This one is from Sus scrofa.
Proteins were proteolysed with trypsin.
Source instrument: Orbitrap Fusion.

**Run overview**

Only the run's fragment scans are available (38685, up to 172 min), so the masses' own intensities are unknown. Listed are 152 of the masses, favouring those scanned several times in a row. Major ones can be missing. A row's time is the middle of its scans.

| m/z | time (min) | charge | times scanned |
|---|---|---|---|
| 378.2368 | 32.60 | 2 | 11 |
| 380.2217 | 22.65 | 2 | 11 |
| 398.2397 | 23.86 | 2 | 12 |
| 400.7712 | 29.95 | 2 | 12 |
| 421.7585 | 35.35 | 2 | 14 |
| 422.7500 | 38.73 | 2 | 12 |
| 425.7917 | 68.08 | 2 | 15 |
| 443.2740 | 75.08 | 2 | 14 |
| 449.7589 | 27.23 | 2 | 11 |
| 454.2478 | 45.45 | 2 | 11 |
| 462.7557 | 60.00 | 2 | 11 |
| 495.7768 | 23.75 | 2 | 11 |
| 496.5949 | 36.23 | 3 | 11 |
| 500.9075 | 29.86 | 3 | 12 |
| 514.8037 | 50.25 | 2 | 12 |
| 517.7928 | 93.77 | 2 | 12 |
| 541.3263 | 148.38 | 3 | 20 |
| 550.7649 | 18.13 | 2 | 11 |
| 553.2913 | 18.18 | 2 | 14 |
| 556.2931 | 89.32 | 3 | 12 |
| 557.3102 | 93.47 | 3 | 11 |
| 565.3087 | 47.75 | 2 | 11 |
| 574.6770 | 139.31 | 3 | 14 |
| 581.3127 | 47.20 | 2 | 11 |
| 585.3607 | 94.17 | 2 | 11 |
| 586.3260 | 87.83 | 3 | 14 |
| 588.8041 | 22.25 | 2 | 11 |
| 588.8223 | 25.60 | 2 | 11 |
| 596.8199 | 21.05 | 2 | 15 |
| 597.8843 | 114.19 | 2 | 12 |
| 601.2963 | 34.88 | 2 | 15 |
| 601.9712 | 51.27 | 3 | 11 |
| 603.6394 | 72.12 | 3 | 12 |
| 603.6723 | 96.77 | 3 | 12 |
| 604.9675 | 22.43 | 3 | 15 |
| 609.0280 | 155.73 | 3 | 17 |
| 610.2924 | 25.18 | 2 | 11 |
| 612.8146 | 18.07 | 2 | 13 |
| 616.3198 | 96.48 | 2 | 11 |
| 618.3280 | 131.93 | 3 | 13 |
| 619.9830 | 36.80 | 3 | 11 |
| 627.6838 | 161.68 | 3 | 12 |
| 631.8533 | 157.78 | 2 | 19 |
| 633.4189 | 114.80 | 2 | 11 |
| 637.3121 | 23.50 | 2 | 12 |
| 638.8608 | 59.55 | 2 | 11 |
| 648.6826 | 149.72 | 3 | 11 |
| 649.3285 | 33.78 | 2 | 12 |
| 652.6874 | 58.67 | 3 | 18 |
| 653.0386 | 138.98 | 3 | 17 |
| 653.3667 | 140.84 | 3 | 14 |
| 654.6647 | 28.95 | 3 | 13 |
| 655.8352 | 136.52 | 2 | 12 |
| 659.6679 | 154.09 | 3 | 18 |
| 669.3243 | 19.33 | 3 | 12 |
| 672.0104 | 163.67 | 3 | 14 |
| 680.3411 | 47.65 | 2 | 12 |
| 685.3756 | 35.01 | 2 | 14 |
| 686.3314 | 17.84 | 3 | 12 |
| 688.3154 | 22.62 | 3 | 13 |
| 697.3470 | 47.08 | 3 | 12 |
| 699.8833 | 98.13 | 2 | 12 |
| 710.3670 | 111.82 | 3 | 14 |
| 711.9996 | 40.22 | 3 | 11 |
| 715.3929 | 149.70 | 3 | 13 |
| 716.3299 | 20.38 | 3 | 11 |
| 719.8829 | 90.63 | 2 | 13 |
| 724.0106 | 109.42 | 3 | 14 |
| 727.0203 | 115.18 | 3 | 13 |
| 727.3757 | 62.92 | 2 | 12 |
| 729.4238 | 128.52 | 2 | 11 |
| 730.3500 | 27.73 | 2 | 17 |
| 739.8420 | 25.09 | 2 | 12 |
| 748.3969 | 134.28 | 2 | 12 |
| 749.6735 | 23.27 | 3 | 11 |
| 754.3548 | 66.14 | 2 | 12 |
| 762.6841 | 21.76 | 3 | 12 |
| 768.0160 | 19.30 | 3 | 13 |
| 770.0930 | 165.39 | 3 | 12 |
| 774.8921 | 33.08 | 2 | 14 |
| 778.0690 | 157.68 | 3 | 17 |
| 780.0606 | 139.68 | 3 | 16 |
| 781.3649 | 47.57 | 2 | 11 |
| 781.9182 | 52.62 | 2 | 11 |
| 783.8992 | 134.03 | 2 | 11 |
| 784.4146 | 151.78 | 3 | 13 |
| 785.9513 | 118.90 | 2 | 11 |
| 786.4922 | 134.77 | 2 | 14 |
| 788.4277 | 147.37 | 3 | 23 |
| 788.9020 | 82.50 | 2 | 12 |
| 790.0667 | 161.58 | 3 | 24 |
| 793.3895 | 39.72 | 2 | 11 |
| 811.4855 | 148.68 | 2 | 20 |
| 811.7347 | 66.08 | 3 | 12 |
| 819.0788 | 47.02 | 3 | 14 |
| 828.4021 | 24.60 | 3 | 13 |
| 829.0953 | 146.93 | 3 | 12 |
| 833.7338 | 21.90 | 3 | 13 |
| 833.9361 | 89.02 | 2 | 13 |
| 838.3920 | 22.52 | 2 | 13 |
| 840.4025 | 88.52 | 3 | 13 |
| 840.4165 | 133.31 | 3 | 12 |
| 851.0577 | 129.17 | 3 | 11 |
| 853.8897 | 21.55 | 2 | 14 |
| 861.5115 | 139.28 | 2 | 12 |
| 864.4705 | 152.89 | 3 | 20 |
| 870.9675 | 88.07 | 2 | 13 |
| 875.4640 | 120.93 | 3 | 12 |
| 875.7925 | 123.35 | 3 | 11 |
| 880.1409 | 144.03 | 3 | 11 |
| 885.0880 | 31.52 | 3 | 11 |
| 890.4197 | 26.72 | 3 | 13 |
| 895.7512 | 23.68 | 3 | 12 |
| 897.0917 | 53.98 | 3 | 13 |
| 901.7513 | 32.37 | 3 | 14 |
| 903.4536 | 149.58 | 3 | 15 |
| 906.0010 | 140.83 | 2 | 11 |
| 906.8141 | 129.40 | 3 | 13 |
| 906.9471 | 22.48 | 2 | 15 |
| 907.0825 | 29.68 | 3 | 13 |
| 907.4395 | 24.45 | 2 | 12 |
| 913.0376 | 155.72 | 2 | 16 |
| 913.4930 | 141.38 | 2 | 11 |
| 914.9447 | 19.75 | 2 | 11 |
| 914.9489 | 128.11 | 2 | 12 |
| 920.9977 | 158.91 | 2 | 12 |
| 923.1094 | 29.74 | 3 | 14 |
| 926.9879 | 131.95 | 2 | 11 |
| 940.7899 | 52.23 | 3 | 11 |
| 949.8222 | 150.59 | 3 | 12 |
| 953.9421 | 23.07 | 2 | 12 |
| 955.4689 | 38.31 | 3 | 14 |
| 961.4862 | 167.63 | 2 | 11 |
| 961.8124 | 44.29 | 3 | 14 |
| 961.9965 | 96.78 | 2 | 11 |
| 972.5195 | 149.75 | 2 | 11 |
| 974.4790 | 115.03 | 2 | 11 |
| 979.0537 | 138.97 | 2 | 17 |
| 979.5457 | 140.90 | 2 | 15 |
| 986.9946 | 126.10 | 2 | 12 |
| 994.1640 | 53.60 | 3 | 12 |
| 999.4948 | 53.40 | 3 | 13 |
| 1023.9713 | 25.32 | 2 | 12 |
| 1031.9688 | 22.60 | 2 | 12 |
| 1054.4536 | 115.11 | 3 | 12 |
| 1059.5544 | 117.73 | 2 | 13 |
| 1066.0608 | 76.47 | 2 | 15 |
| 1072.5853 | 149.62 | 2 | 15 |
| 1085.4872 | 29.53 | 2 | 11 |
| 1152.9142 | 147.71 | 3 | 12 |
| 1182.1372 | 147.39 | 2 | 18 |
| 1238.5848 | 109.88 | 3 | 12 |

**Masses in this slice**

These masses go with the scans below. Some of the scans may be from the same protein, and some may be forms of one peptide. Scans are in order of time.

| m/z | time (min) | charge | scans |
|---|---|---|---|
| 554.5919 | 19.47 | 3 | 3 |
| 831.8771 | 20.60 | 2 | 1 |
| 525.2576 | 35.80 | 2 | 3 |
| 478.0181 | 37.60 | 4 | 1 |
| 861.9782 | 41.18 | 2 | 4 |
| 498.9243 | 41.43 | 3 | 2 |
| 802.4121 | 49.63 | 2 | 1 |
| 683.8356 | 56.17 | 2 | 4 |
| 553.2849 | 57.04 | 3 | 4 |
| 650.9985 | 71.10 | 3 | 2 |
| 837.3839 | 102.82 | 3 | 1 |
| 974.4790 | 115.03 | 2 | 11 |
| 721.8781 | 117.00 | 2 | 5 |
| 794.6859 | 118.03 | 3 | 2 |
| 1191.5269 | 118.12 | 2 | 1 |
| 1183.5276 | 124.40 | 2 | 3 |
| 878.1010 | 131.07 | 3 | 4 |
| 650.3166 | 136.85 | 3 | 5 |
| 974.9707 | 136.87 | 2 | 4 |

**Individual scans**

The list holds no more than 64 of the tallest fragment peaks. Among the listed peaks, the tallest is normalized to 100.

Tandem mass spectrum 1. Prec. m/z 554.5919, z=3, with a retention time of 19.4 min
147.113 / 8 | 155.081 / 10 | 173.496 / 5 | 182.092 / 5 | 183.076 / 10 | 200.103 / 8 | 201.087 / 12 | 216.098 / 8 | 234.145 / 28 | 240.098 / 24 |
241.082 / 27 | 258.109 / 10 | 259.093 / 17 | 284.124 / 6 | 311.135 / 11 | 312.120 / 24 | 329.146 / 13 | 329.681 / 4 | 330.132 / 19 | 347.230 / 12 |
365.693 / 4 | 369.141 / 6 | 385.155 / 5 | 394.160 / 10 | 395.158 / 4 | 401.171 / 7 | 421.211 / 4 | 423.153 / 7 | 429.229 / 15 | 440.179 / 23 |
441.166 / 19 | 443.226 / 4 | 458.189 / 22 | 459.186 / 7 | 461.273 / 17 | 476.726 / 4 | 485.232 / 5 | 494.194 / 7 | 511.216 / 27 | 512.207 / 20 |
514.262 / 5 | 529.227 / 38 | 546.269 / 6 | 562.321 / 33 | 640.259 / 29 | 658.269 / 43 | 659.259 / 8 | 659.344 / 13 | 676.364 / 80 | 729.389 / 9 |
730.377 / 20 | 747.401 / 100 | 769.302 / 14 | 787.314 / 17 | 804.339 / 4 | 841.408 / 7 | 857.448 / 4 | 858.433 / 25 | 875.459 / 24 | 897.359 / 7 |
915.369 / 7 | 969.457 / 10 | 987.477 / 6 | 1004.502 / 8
Potential peptides: {"QAEEAEEQANTNLSK": "99%"}
Source protein: Myosin-7 (MYH7, P79293)
Ions assigned: y1 147.11 | b2-H2O 182.09 | b2-NH3 183.08 | b2 200.10 | internal AE 201.09 | internal NT 216.10 | y2 234.15 | internal EQ-H2O 240.10 | internal EE-H2O 241.08 | internal EQ 258.11 | internal EE 259.09 | b3-H2O 311.14 | b3-NH3 312.12 | b3 329.15 | y6-H2O²⁺ 329.68 | internal AEE 330.13 | y3 347.23 | y7-NH3²⁺ 365.69 | y8-H2O²⁺ 429.23 | b4-H2O 440.18 | b4-NH3 441.17 | internal NTNL 443.23 | b4 458.19 | y4 461.27 | b5-H2O 511.22 | b5 529.23 | y5 562.32 | b6-H2O 640.26 | b6 658.27 | y6-NH3 659.34 | y6 676.36 | y7-H2O 729.39 | y7-NH3 730.38 | y7 747.40 | b7-H2O 769.30 | b7 787.31 | y8-H2O 857.45 | y8-NH3 858.43 | y8 875.46 | b8-H2O 897.36 | b8 915.37 | y9-NH3 987.48 | y9 1004.50

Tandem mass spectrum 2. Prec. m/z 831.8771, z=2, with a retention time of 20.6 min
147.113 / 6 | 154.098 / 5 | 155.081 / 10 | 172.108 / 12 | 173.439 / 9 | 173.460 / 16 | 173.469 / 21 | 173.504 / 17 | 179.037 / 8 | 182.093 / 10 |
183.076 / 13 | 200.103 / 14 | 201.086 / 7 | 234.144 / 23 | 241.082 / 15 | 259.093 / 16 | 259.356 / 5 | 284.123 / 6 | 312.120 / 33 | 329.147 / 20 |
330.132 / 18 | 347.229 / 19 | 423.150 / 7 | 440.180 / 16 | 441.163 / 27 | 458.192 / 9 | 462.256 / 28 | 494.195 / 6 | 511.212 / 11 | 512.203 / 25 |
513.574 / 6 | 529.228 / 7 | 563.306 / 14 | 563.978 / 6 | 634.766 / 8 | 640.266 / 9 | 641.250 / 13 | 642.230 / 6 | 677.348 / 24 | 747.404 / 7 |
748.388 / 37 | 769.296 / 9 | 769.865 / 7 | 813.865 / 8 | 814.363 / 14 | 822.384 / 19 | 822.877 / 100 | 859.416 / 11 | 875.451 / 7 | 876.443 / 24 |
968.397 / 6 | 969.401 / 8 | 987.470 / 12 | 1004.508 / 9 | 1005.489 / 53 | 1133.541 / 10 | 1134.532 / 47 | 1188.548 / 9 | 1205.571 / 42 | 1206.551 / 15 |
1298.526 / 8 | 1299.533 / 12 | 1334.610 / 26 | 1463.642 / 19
Against scan 1, the neutral mass is about 0.99 Da heavier. Recurring here: that scan's b2, b3, b4, b5, y1, y2 and y3. Shifted by that mass: scan 1's y4 to 462.26, y5 to 563.31, y6 to 677.35, y7 to 748.39, y8 to 876.44.
Potential peptides: {"QAEEAEEQANTN(+0.98)LSK": "99%"}
Source protein: Myosin-7 (MYH7, P79293)
Ions assigned: y1 147.11 | a2 172.11 | b2-H2O 182.09 | b2-NH3 183.08 | b2 200.10 | internal AE 201.09 | y2 234.14 | internal EE-H2O 241.08 | internal EE 259.09 | b3-NH3 312.12 | b3 329.15 | internal AEE 330.13 | y3 347.23 | b4-H2O 440.18 | b4-NH3 441.16 | b4 458.19 | y4 462.26 | b5-H2O 511.21 | b5-NH3 512.20 | b5 529.23 | y5 563.31 | b6-H2O 640.27 | b6-NH3 641.25 | y6 677.35 | y7 748.39 | b7-H2O 769.30 | parent-H2O²⁺ 822.88 | y8-NH3 859.42 | y8 876.44 | b9-H2O 968.40 | y9-H2O 987.47 | y9 1005.49 | y10 1134.53 | y11-NH3 1188.55 | y11 1205.57 | b12-H2O 1298.53 | b12-H2O+i 1299.53 | y12 1334.61 | y13 1463.64

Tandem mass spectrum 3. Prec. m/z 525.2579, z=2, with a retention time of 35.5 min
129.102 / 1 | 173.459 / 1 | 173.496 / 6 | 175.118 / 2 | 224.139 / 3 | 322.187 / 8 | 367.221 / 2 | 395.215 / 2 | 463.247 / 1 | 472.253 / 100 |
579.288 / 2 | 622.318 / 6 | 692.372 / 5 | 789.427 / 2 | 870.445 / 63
Potential peptides: {"(+42.01)-M(+15.99)APLGAEFR": "90%"}
Source protein: Apolipoprotein A-I (APOA1, P18648)
Ions assigned: y1 175.12 | y2 322.19 | y7²⁺ 395.22 | y5 579.29 | y6 692.37 | y7 789.43

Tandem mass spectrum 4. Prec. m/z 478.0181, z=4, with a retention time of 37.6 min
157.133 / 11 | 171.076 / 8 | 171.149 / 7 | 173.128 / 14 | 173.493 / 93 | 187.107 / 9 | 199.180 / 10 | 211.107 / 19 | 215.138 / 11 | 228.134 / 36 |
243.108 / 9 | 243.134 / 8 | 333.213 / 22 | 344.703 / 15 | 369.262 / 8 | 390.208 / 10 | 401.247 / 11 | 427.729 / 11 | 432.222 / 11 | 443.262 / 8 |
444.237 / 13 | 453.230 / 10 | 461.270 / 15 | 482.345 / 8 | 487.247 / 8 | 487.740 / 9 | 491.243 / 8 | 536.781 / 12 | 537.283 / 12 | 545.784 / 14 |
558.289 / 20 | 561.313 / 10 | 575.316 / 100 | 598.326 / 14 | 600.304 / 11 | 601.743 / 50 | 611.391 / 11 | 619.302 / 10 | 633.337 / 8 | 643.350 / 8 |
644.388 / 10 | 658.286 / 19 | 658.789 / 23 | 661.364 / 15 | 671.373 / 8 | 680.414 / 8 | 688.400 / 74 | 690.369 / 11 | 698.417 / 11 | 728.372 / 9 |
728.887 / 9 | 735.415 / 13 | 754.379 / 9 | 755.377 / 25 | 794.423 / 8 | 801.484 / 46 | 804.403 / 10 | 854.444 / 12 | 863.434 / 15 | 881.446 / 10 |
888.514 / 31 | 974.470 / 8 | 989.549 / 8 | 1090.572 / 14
Potential peptides: {"VQLLHSQNTSLINQK(+58.01)K": "65%", "VQLLHSQNTSLINQKK(+58.01)": "10%"}
Source protein: Myosin-7 (MYH7, P79293), if the peptide is right
Ions assigned (top candidate): b2-NH3 211.11 | b2 228.13 | internal QN 243.11 | y2 333.21 | y5²⁺ 344.70 | y6²⁺ 401.25 | y3-H2O 443.26 | y3 461.27 | b10-H2O²⁺ 545.78 | y4-NH3 558.29 | y14³⁺ 561.31 | y4 575.32 | b6-NH3 661.36 | y5-NH3 671.37 | y5 688.40 | y6 801.48 | y7 888.51 | b10-H2O 1090.57

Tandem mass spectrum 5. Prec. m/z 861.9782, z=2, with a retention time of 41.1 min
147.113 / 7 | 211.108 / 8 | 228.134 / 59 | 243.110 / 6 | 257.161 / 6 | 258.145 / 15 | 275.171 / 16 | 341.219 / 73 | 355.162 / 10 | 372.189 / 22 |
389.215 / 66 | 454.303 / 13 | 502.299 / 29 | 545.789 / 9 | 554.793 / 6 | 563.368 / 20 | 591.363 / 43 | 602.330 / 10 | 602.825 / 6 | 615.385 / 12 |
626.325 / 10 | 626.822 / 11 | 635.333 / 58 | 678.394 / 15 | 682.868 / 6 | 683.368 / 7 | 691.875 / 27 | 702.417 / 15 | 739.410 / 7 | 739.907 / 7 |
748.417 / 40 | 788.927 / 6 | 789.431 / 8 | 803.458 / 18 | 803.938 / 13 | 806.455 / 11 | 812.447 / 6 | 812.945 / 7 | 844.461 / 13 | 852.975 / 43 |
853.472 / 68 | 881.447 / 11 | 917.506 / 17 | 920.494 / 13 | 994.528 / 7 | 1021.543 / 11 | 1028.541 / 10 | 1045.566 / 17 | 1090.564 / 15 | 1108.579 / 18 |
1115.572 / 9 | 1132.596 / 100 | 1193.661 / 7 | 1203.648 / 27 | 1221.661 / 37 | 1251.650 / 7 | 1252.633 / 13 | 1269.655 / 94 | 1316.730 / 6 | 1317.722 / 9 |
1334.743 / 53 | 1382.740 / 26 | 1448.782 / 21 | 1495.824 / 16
Potential peptides: {"VQLLHSQNTSLINQK": "99%"}
Source protein: Myosin-7 (MYH7, P79293)
Ions assigned: y1 147.11 | b2-NH3 211.11 | b2 228.13 | internal QN 243.11 | y2-H2O 257.16 | y2-NH3 258.15 | y2 275.17 | b3 341.22 | y3-NH3 372.19 | y3 389.22 | b4 454.30 | y4 502.30 | b10-H2O²⁺ 545.79 | b10²⁺ 554.79 | a5 563.37 | b5 591.36 | b11-H2O²⁺ 602.33 | b11-NH3²⁺ 602.83 | y5 615.39 | y11-H2O²⁺ 626.33 | y11-NH3²⁺ 626.82 | y11²⁺ 635.33 | b6 678.39 | y12-H2O²⁺ 682.87 | y12-H2O²⁺+i 683.37 | y12²⁺ 691.88 | y6 702.42 | y13-H2O²⁺ 739.41 | y13-NH3²⁺ 739.91 | y13²⁺ 748.42 | b14²⁺ 788.93 | b7-NH3 789.43 | y7 803.46 | y14-NH3²⁺ 803.94 | b7 806.46 | y14²⁺ 812.45 | y14²⁺+i 812.95 | parent-H2O²⁺ 852.98 | parent-NH3²⁺ 853.47 | y8 917.51 | b8 920.49 | b9 1021.54 | y9-NH3 1028.54 | y9 1045.57 | b10-H2O 1090.56 | b10 1108.58 | y10-NH3 1115.57 | y10 1132.60 | a11 1193.66 | b11-H2O 1203.65 | b11 1221.66 | y11-H2O 1251.65 | y11-NH3 1252.63 | y11 1269.66 | b12-H2O 1316.73 | b12-NH3 1317.72 | b12 1334.74 | y12 1382.74 | b13 1448.78 | y13 1495.82

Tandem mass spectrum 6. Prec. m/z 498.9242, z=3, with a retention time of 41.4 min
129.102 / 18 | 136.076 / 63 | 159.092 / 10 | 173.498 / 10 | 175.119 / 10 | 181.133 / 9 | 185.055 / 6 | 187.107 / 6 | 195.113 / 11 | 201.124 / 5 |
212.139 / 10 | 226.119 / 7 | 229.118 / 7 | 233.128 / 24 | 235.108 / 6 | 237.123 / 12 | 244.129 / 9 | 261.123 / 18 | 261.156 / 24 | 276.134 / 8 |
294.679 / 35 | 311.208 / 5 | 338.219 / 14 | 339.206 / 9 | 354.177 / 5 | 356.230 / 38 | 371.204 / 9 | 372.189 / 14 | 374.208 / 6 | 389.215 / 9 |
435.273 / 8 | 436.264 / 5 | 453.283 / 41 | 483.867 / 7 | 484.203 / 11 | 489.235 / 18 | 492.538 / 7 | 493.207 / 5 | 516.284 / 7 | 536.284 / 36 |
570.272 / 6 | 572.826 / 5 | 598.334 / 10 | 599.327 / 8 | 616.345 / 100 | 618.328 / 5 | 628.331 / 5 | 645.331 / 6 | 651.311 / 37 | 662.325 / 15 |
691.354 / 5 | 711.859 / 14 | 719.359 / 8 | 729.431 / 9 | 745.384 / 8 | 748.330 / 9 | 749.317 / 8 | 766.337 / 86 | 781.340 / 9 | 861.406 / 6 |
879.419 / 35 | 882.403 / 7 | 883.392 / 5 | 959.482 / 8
Potential peptides: {"KVQPYLDDFQNK": "99%"}
Source protein: Apolipoprotein A-I (APOA1, P18648)
Ions assigned: y1-H2O 129.10 | Imm-Y 136.08 | y3²⁺ 195.11 | internal LD-CO 201.12 | internal QP 226.12 | internal LD 229.12 | internal PY-CO 233.13 | y2-NH3 244.13 | internal PY 261.12 | y2 261.16 | internal FQ 276.13 | b3-H2O 338.22 | b3-NH3 339.21 | b3 356.23 | y3-H2O 371.20 | y3-NH3 372.19 | internal PYL 374.21 | y3 389.22 | b4-H2O 435.27 | b4 453.28 | internal PYLD 489.24 | y4 536.28 | y9²⁺ 570.27 | b5-H2O 598.33 | b5 616.35 | y5 651.31 | b6 729.43 | y6-H2O 748.33 | y6-NH3 749.32 | y6 766.34 | y7-H2O 861.41 | y7 879.42 | b8 959.48

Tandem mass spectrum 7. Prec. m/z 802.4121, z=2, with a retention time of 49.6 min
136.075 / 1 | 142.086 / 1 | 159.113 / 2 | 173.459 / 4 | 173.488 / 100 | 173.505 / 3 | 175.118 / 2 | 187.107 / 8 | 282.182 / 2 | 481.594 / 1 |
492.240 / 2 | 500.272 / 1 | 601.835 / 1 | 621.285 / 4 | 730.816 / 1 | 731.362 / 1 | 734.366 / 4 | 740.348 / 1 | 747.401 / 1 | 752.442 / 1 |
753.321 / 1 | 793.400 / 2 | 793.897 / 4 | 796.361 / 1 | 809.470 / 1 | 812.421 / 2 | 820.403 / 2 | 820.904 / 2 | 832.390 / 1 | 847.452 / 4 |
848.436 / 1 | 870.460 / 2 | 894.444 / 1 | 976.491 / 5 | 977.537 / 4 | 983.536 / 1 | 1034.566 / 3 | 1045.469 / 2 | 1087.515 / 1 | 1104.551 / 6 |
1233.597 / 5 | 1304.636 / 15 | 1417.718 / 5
Potential peptides: {"K(+58.01)LAEQELIETSER": "75%"}
Source protein: Myosin-7 (MYH7, P79293), if the peptide is right
Ions assigned: a1 159.11 | y1 175.12 | b2-H2O 282.18 | y4 492.24 | b4 500.27 | y5 621.29 | y6 734.37 | b6-NH3 740.35 | parent-H2O²⁺ 793.40 | parent-NH3²⁺ 793.90 | y7 847.45 | b7 870.46 | y8 976.49 | b8 983.54 | y9-NH3 1087.52 | y9 1104.55 | y10 1233.60 | y11 1304.64 | y12 1417.72

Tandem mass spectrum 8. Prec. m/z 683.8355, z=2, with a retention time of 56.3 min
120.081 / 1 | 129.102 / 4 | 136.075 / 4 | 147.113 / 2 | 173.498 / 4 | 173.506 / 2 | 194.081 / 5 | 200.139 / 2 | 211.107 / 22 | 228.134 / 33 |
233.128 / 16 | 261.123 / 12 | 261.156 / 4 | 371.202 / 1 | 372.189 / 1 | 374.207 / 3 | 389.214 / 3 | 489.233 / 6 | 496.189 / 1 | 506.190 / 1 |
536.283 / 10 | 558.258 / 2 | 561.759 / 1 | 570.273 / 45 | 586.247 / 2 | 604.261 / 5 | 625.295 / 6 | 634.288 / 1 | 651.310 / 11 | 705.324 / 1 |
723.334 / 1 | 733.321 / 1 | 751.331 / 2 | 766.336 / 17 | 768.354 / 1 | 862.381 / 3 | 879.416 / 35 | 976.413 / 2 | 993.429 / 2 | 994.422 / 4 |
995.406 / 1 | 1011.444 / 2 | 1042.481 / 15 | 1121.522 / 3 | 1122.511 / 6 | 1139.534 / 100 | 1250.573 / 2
Against scan 6, this peptide measures about 128.09 Da lighter. The peaks in common include that scan's y2, y3, y4, y5, y6, y7 and y9²⁺. Shifted by that mass: that scan's b3 to 228.13 (b2 here).
Potential peptides: {"VQPYLDDFQNK": "99%"}
Source protein: Apolipoprotein A-I (APOA1, P18648)
Ions assigned: Imm-F 120.08 | y1-H2O 129.10 | Imm-Y 136.08 | y1 147.11 | a2 200.14 | b2-NH3 211.11 | b2 228.13 | internal PY-CO 233.13 | internal PY 261.12 | y2 261.16 | y3-H2O 371.20 | y3-NH3 372.19 | internal PYL 374.21 | y3 389.21 | internal PYLD 489.23 | internal DDFQ 506.19 | y4 536.28 | y9-NH3²⁺ 561.76 | y9²⁺ 570.27 | internal PYLDD 604.26 | y10-H2O²⁺ 625.30 | y5-NH3 634.29 | y5 651.31 | internal PYLDDF 751.33 | y6 766.34 | y7 879.42 | y8 1042.48 | y9-H2O 1121.52 | y9-NH3 1122.51 | y9 1139.53 | y10-NH3 1250.57

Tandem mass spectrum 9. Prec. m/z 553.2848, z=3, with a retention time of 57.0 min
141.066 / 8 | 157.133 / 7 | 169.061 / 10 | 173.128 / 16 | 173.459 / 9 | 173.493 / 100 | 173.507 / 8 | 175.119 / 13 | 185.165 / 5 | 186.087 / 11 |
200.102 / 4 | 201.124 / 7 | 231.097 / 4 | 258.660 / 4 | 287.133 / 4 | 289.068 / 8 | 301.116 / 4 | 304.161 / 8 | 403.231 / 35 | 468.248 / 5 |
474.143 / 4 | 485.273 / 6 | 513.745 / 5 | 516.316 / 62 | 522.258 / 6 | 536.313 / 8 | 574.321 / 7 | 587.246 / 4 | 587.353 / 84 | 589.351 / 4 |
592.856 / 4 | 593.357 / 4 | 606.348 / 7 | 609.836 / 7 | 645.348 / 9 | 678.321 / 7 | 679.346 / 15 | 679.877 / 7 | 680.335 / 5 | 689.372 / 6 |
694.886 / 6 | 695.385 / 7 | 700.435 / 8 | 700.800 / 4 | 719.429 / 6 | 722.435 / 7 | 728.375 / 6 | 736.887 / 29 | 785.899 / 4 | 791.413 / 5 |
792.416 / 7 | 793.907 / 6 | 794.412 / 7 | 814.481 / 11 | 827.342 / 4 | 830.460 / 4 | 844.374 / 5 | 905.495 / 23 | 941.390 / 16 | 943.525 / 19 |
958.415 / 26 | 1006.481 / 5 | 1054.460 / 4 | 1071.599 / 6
Potential peptides: no peptide assigned

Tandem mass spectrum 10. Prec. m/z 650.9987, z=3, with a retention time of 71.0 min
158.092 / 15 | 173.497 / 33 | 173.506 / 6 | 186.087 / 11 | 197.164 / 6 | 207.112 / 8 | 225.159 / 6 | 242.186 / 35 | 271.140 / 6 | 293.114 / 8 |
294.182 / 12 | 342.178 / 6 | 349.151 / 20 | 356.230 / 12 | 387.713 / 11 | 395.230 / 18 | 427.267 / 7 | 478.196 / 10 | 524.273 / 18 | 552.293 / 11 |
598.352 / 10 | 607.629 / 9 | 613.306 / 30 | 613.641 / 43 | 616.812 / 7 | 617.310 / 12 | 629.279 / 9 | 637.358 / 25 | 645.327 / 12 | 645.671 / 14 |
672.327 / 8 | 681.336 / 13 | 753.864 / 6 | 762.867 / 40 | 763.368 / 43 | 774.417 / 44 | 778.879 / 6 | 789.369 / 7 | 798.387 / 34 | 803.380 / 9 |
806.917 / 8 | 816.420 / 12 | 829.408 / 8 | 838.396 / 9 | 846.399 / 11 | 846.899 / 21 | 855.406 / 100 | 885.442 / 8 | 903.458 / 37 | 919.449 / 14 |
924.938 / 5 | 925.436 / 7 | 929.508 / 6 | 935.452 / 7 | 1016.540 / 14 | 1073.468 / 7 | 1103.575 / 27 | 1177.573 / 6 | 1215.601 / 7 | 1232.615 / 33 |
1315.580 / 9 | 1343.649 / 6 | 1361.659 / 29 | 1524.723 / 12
Potential peptides: {"LKNAYEESLEHLETFK": "99%"}
Source protein: Myosin-7 (MYH7, P79293)
Ions assigned: internal NA-CO 158.09 | internal NA 186.09 | b2-NH3 225.16 | b2 242.19 | internal YE 293.11 | y2 294.18 | internal NAY 349.15 | b3 356.23 | y6²⁺ 387.71 | y3 395.23 | b4 427.27 | internal NAYE 478.20 | y4 524.27 | y9²⁺ 552.29 | y15³⁺ 613.31 | y15³⁺+i 613.64 | y10²⁺ 616.81 | y5 637.36 | parent-NH3³⁺ 645.33 | y11-H2O²⁺ 672.33 | y11²⁺ 681.34 | y12-H2O²⁺ 753.86 | y12²⁺ 762.87 | y12²⁺+i 763.37 | y6 774.42 | b13²⁺ 778.88 | y13²⁺ 798.39 | b14²⁺ 829.41 | y14-H2O²⁺ 846.40 | y14-NH3²⁺ 846.90 | y14²⁺ 855.41 | y7-H2O 885.44 | y7 903.46 | y15²⁺ 919.45 | b8 935.45 | y8 1016.54 | y9 1103.58 | b10 1177.57 | y10-NH3 1215.60 | y10 1232.62 | y11-H2O 1343.65 | y11 1361.66 | y12 1524.72

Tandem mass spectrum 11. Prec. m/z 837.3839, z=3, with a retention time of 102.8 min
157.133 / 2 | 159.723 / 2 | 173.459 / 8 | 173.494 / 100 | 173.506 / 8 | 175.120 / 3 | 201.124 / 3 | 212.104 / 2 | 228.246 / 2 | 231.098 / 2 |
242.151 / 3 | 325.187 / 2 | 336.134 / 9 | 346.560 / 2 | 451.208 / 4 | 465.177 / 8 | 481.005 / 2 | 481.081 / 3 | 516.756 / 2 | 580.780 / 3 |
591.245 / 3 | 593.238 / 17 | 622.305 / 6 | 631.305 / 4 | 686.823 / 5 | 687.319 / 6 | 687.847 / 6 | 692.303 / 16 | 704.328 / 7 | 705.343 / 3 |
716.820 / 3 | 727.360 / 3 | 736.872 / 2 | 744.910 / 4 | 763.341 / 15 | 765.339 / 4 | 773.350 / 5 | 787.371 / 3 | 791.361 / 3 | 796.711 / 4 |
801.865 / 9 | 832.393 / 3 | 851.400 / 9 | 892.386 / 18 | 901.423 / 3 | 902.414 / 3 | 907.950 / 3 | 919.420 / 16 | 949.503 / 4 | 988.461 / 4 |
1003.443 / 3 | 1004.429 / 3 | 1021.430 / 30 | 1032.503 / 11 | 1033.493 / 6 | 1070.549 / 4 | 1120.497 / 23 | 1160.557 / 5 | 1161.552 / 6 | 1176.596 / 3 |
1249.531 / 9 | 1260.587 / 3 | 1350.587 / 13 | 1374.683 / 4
Potential peptides: {"KM(+15.99)EADLSQLQTEVEEAVQEC(+58.01)R": "99%"}
Source protein: Myosin-7 (MYH7, P79293)
Ions assigned: y1 175.12 | internal LS 201.12 | internal TE 231.10 | internal QL 242.15 | y2 336.13 | b8-H2O²⁺ 451.21 | y3 465.18 | b9²⁺ 516.76 | b10²⁺ 580.78 | b5 591.25 | y4 593.24 | b11-H2O²⁺ 622.31 | b11²⁺ 631.31 | b12-H2O²⁺ 686.82 | b12-NH3²⁺ 687.32 | y5 692.30 | b6 704.33 | b7-CH4SO 727.36 | y6 763.34 | b7-H2O 773.35 | b7 791.36 | y7 892.39 | b8 919.42 | y8 1021.43 | b9 1032.50 | y9 1120.50 | b10 1160.56 | b10+i 1161.55 | y10 1249.53 | y11 1350.59

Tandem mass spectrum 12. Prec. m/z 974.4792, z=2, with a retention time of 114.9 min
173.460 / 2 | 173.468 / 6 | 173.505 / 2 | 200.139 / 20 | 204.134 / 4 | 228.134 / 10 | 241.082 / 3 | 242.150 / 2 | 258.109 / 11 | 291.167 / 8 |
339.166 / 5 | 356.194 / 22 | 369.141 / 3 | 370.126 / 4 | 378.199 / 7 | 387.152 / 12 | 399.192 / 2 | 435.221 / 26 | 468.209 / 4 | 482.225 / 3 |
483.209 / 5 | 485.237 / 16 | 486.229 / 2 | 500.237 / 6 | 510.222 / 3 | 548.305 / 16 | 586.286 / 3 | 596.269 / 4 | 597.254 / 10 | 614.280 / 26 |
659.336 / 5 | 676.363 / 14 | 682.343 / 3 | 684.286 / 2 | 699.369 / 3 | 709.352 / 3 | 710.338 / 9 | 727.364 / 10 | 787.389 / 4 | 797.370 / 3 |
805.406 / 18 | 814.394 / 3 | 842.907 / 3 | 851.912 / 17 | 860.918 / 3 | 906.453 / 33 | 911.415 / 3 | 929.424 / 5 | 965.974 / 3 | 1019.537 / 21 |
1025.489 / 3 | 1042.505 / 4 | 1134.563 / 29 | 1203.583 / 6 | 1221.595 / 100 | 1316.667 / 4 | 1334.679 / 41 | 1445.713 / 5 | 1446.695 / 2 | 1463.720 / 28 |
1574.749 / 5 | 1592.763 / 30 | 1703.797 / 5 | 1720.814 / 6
Potential peptides: {"NLQEEISDLTEQLGSSGK": "99%"}
Source protein: Myosin-7 (MYH7, P79293)
Ions assigned: a2 200.14 | y2 204.13 | b2 228.13 | internal LQ 242.15 | internal QE 258.11 | y3 291.17 | b3-NH3 339.17 | b3 356.19 | internal QEE-H2O 369.14 | y4 378.20 | internal QEE 387.15 | y5 435.22 | b4-NH3 468.21 | b4 485.24 | internal LQEE 500.24 | y6 548.31 | a5 586.29 | b5-H2O 596.27 | b5-NH3 597.25 | b5 614.28 | y7-NH3 659.34 | y7 676.36 | a6 699.37 | b6-H2O 709.35 | b6-NH3 710.34 | b6 727.36 | y8-H2O 787.39 | b7-NH3 797.37 | y8 805.41 | b7 814.39 | y16-H2O²⁺ 851.91 | y16²⁺ 860.92 | y9 906.45 | b8-H2O 911.42 | b8 929.42 | parent-NH3²⁺ 965.97 | y10 1019.54 | b9-NH3 1025.49 | b9 1042.51 | y11 1134.56 | y12-H2O 1203.58 | y12 1221.60 | y13-H2O 1316.67 | y13 1334.68 | y14-H2O 1445.71 | y14-NH3 1446.70 | y14 1463.72 | y15-H2O 1574.75 | y15 1592.76 | y16-NH3 1703.80 | y16 1720.81

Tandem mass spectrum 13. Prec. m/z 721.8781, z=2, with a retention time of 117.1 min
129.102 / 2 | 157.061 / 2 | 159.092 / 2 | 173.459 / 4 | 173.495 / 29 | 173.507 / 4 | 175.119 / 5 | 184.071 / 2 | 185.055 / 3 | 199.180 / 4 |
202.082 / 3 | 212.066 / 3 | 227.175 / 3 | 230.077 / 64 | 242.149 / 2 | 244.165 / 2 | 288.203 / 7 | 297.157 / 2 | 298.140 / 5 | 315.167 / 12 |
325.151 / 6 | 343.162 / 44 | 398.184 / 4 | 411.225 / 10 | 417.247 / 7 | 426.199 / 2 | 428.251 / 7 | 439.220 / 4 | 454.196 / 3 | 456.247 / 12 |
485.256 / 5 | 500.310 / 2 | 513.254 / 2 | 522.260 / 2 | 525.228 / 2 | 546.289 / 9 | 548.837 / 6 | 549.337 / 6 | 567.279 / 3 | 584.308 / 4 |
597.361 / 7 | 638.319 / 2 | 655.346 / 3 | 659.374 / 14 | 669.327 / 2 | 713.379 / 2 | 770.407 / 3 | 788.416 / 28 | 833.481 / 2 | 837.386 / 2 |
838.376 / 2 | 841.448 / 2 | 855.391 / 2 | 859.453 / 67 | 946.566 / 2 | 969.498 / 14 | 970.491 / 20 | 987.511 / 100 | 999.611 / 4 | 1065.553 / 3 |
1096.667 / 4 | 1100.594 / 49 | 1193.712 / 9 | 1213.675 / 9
Potential peptides: {"NN(+0.98)LLQAELEELR": "85%", "N(+0.98)NLLQAELEELR": "10%"}
Source protein: Myosin-7 (MYH7, P79293)
Ions assigned (top candidate): y1 175.12 | internal LL-CO 199.18 | a2 202.08 | b2-H2O 212.07 | internal LL 227.18 | b2 230.08 | internal LQ 242.15 | y2 288.20 | a3 315.17 | b3-H2O 325.15 | b3 343.16 | y3 417.25 | a4 428.25 | b4-NH3 439.22 | b4 456.25 | y8-H2O²⁺ 485.26 | y4 546.29 | b5-NH3 567.28 | b5 584.31 | b6-NH3 638.32 | b6 655.35 | y5 659.37 | y6-H2O 770.41 | y6 788.42 | y7-H2O 841.45 | y7 859.45 | y8-H2O 969.50 | y8-NH3 970.49 | y8 987.51 | y9 1100.59 | y10 1213.68

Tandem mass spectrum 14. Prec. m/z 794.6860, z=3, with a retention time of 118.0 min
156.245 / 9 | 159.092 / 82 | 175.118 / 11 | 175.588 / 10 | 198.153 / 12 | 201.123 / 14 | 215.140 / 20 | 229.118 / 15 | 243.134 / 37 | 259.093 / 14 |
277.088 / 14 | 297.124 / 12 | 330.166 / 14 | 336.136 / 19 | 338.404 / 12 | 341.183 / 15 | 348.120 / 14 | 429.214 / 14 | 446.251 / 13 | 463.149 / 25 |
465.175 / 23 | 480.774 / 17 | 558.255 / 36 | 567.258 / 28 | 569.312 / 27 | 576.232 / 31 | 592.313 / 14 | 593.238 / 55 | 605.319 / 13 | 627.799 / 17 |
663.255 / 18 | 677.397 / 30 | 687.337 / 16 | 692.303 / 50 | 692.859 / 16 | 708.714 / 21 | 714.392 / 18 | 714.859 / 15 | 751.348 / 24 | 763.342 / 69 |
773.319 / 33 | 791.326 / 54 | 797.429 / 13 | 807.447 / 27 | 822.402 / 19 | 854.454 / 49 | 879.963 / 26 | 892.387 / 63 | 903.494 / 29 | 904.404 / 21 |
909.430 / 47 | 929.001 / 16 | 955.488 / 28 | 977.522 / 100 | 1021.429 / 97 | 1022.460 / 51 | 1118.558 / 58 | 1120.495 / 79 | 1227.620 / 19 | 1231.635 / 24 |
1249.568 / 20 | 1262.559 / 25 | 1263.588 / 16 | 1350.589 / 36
Relative to scan 11, the neutral mass is about 128.09 Da lighter. The peaks in common include scan 11's y3, y4, y5, y6, y7, y8, y9 and y11. Shifted by that mass: that scan's b5 to 463.15 (b4 here), b6 to 576.23 (b5 here), b7 to 663.26 (b6 here), b8 to 791.33 (b7 here), b9 to 904.40 (b8 here).
Potential peptides: {"M(+15.99)EADLSQLQTEVEEAVQEC(+58.01)R": "99%"}
Source protein: Myosin-7 (MYH7, P79293)
Ions assigned: y1 175.12 | internal LS 201.12 | internal DL 229.12 | internal EE 259.09 | b2 277.09 | y4²⁺ 297.12 | internal TEV 330.17 | y2 336.14 | b3 348.12 | b4 463.15 | y3 465.18 | b5 576.23 | y4 593.24 | b6 663.26 | y5 692.30 | y6 763.34 | b7-H2O 773.32 | b7 791.33 | y7 892.39 | b8 904.40 | y8 1021.43 | y9 1120.50 | b11 1262.56 | y11 1350.59

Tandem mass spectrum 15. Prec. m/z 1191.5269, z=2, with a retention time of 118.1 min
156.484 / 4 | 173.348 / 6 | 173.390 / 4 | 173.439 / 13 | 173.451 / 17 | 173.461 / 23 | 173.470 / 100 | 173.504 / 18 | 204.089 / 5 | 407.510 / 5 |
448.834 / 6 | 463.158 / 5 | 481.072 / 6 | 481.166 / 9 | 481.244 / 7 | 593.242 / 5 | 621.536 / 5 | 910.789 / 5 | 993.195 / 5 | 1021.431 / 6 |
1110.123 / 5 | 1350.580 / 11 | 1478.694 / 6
Same neutral mass as scan 14, in a different charge state and at about the same time. The peaks in common include scan 14's b4, y4, y8 and y11.
Potential peptides: {"M(+15.99)EADLSQLQTEVEEAVQEC(+58.01)R": "60%"}
Source protein: Myosin-7 (MYH7, P79293), if the peptide is right
Ions assigned: b4 463.16 | y4 593.24 | y8 1021.43 | y11 1350.58

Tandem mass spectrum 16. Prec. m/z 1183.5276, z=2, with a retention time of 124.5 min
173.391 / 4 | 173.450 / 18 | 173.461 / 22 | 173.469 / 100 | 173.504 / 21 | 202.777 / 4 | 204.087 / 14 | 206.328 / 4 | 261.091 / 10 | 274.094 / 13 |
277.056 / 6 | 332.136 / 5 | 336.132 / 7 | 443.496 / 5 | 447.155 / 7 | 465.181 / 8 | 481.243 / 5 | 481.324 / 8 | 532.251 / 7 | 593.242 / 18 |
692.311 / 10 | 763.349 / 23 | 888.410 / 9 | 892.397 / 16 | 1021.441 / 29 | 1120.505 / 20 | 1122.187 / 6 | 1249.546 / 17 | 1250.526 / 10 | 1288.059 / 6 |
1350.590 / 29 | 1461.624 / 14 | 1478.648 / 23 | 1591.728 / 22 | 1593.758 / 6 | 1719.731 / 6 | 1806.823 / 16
Relative to scan 14, the neutral mass is about 16.00 Da lighter. The peaks in common include that scan's y3, y4, y5, y6, y7, y8, y9 and y11. Moved by the same mass: scan 14's b2 to 261.09, b4 to 447.16, b8 to 888.41.
Potential peptides: {"MEADLSQLQTEVEEAVQEC(+58.01)R": "99%"}
Source protein: Myosin-7 (MYH7, P79293)
Ions assigned: b2 261.09 | b3 332.14 | y2 336.13 | b4 447.16 | y3 465.18 | y4 593.24 | y5 692.31 | y6 763.35 | b8 888.41 | y7 892.40 | y8 1021.44 | y9 1120.51 | y10 1249.55 | y11 1350.59 | y12-NH3 1461.62 | y12 1478.65 | y13 1591.73 | y15 1806.82

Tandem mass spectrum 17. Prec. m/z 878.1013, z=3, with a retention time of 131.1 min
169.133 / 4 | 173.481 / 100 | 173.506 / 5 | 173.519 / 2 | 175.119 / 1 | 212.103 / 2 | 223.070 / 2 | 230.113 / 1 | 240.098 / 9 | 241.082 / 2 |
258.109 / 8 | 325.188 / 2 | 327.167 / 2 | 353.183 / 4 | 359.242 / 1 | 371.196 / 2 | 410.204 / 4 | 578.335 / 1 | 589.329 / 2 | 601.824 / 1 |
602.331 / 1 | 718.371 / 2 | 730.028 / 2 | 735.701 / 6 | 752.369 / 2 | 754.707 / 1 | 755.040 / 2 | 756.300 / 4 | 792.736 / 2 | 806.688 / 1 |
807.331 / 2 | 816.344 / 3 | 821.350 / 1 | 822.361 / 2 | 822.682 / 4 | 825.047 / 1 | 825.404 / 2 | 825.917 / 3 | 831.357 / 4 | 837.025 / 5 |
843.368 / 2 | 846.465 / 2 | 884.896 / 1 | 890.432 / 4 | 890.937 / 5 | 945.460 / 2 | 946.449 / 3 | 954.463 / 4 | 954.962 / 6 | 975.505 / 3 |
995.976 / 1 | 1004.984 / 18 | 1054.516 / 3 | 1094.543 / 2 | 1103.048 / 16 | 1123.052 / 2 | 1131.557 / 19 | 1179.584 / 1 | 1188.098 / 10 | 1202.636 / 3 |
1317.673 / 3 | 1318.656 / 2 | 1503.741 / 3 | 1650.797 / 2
Potential peptides: {"EQLGPVTQEFWDNLEKETEALR": "99%"}
Source protein: Apolipoprotein A-I (APOA1, P18648)
Ions assigned: y1 175.12 | a2 230.11 | b2-H2O 240.10 | b2-NH3 241.08 | b2 258.11 | b3-H2O 353.18 | y3 359.24 | b3 371.20 | b4-H2O 410.20 | y5 589.33 | y10²⁺ 601.82 | y10²⁺+i 602.33 | y6 718.37 | y12²⁺ 752.37 | y19³⁺ 754.71 | y19³⁺+i 755.04 | y13²⁺ 825.92 | y7 846.47 | y14²⁺ 890.43 | y14²⁺+i 890.94 | y15-H2O²⁺ 945.46 | y15²⁺ 954.46 | y15²⁺+i 954.96 | y8 975.51 | y16-H2O²⁺ 995.98 | y16²⁺ 1004.98 | y17²⁺ 1054.52 | y18-NH3²⁺ 1094.54 | y18²⁺ 1103.05 | y19-NH3²⁺ 1123.05 | y19²⁺ 1131.56 | y20-NH3²⁺ 1179.58 | y20²⁺ 1188.10 | y10 1202.64 | y11 1317.67 | y12 1503.74 | y13 1650.80

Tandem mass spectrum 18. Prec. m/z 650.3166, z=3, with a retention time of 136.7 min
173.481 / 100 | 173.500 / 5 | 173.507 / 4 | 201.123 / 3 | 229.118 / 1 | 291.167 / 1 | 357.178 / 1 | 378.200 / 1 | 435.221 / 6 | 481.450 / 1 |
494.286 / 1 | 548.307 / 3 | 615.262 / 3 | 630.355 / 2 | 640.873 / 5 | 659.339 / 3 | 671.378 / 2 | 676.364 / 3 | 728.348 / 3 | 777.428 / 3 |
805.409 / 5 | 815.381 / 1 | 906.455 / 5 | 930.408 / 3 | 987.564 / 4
Against scan 12, the neutral mass is about 0.98 Da heavier. The peaks in common include that scan's y3, y4, y5, y6, y7, y8 and y9. Moved by the same mass: that scan's b2 to 229.12, b3 to 357.18, b5 to 615.26, b6 to 728.35, b7 to 815.38.
Potential peptides: {"N(+0.98)LQEEISDLTEQLGSSGK": "98%"}
Source protein: Myosin-7 (MYH7, P79293)
Ions assigned: a2 201.12 | b2 229.12 | y3 291.17 | b3 357.18 | y4 378.20 | y5 435.22 | y6 548.31 | b5 615.26 | y7-NH3 659.34 | y7 676.36 | b6 728.35 | y8 805.41 | b7 815.38 | y9 906.46 | b8 930.41

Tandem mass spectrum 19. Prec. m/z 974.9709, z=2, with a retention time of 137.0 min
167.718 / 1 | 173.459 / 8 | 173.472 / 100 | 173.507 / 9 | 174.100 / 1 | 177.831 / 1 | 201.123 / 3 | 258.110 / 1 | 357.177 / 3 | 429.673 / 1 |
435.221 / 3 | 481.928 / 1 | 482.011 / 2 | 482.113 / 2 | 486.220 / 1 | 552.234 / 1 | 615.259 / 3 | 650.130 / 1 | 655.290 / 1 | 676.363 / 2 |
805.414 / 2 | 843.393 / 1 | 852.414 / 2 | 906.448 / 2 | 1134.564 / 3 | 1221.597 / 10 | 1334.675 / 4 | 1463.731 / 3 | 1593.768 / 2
Same neutral mass as scan 18, in a different charge state and at about the same time. Shared peaks include scan 18's b3, b5, y5, y7, y8 and y9.
Potential peptides: {"N(+0.98)LQEEISDLTEQLGSSGK": "90%", "NLQ(+0.98)EEISDLTEQLGSSGK": "10%"}
Source protein: Myosin-7 (MYH7, P79293)
Ions assigned (top candidate): a2 201.12 | b3 357.18 | y5 435.22 | b4 486.22 | b5 615.26 | y7 676.36 | y8 805.41 | y9 906.45 | y11 1134.56 | y12 1221.60 | y13 1334.68 | y14 1463.73

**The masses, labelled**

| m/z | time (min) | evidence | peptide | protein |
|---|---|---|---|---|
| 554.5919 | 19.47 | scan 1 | QAEEAEEQANTNLSK | MYH7 |
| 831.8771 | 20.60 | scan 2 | QAEEAEEQANTN(+0.98)LSK | MYH7 |
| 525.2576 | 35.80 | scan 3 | (+42.01)-M(+15.99)APLGAEFR | APOA1 |
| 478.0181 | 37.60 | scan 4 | VQLLHSQNTSLINQK(+58.01)K (uncertain) | MYH7, if the peptide is right |
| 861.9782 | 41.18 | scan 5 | VQLLHSQNTSLINQK | MYH7 |
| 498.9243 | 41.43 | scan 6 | KVQPYLDDFQNK | APOA1 |
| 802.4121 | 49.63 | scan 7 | K(+58.01)LAEQELIETSER (uncertain) | MYH7, if the peptide is right |
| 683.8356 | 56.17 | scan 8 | VQPYLDDFQNK | APOA1 |
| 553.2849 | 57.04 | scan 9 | unlabelled | - |
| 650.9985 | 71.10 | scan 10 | LKNAYEESLEHLETFK | MYH7 |
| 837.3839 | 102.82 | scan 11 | KM(+15.99)EADLSQLQTEVEEAVQEC(+58.01)R | MYH7 |
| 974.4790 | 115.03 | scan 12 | NLQEEISDLTEQLGSSGK | MYH7 |
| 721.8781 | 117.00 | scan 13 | NN(+0.98)LLQAELEELR (site uncertain) | MYH7 |
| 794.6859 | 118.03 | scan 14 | M(+15.99)EADLSQLQTEVEEAVQEC(+58.01)R | MYH7 |
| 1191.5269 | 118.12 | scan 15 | M(+15.99)EADLSQLQTEVEEAVQEC(+58.01)R (uncertain) | MYH7, if the peptide is right |
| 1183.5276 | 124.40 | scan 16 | MEADLSQLQTEVEEAVQEC(+58.01)R | MYH7 |
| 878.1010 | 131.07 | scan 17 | EQLGPVTQEFWDNLEKETEALR | APOA1 |
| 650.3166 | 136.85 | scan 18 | N(+0.98)LQEEISDLTEQLGSSGK | MYH7 |
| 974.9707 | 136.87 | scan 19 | N(+0.98)LQEEISDLTEQLGSSGK (site uncertain) | MYH7 |

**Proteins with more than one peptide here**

- Scans 1, 2, 5, 10, 11, 12, 13, 14, 16, 18 and 19: 7 peptides of Myosin-7 (MYH7, P79293). These scans cover residues 1484-1499, 1504-1521, 1678-1689, 1713-1727, 1729-1749 and 1881-1895 of its 1935 residues. Scans 4, 7 and 15 may belong here too.
- Scans 3, 6, 8 and 17: 4 peptides of Apolipoprotein A-I (APOA1, P18648). These scans cover residues 85-106, 119-130 and 142-150 of its 265 residues.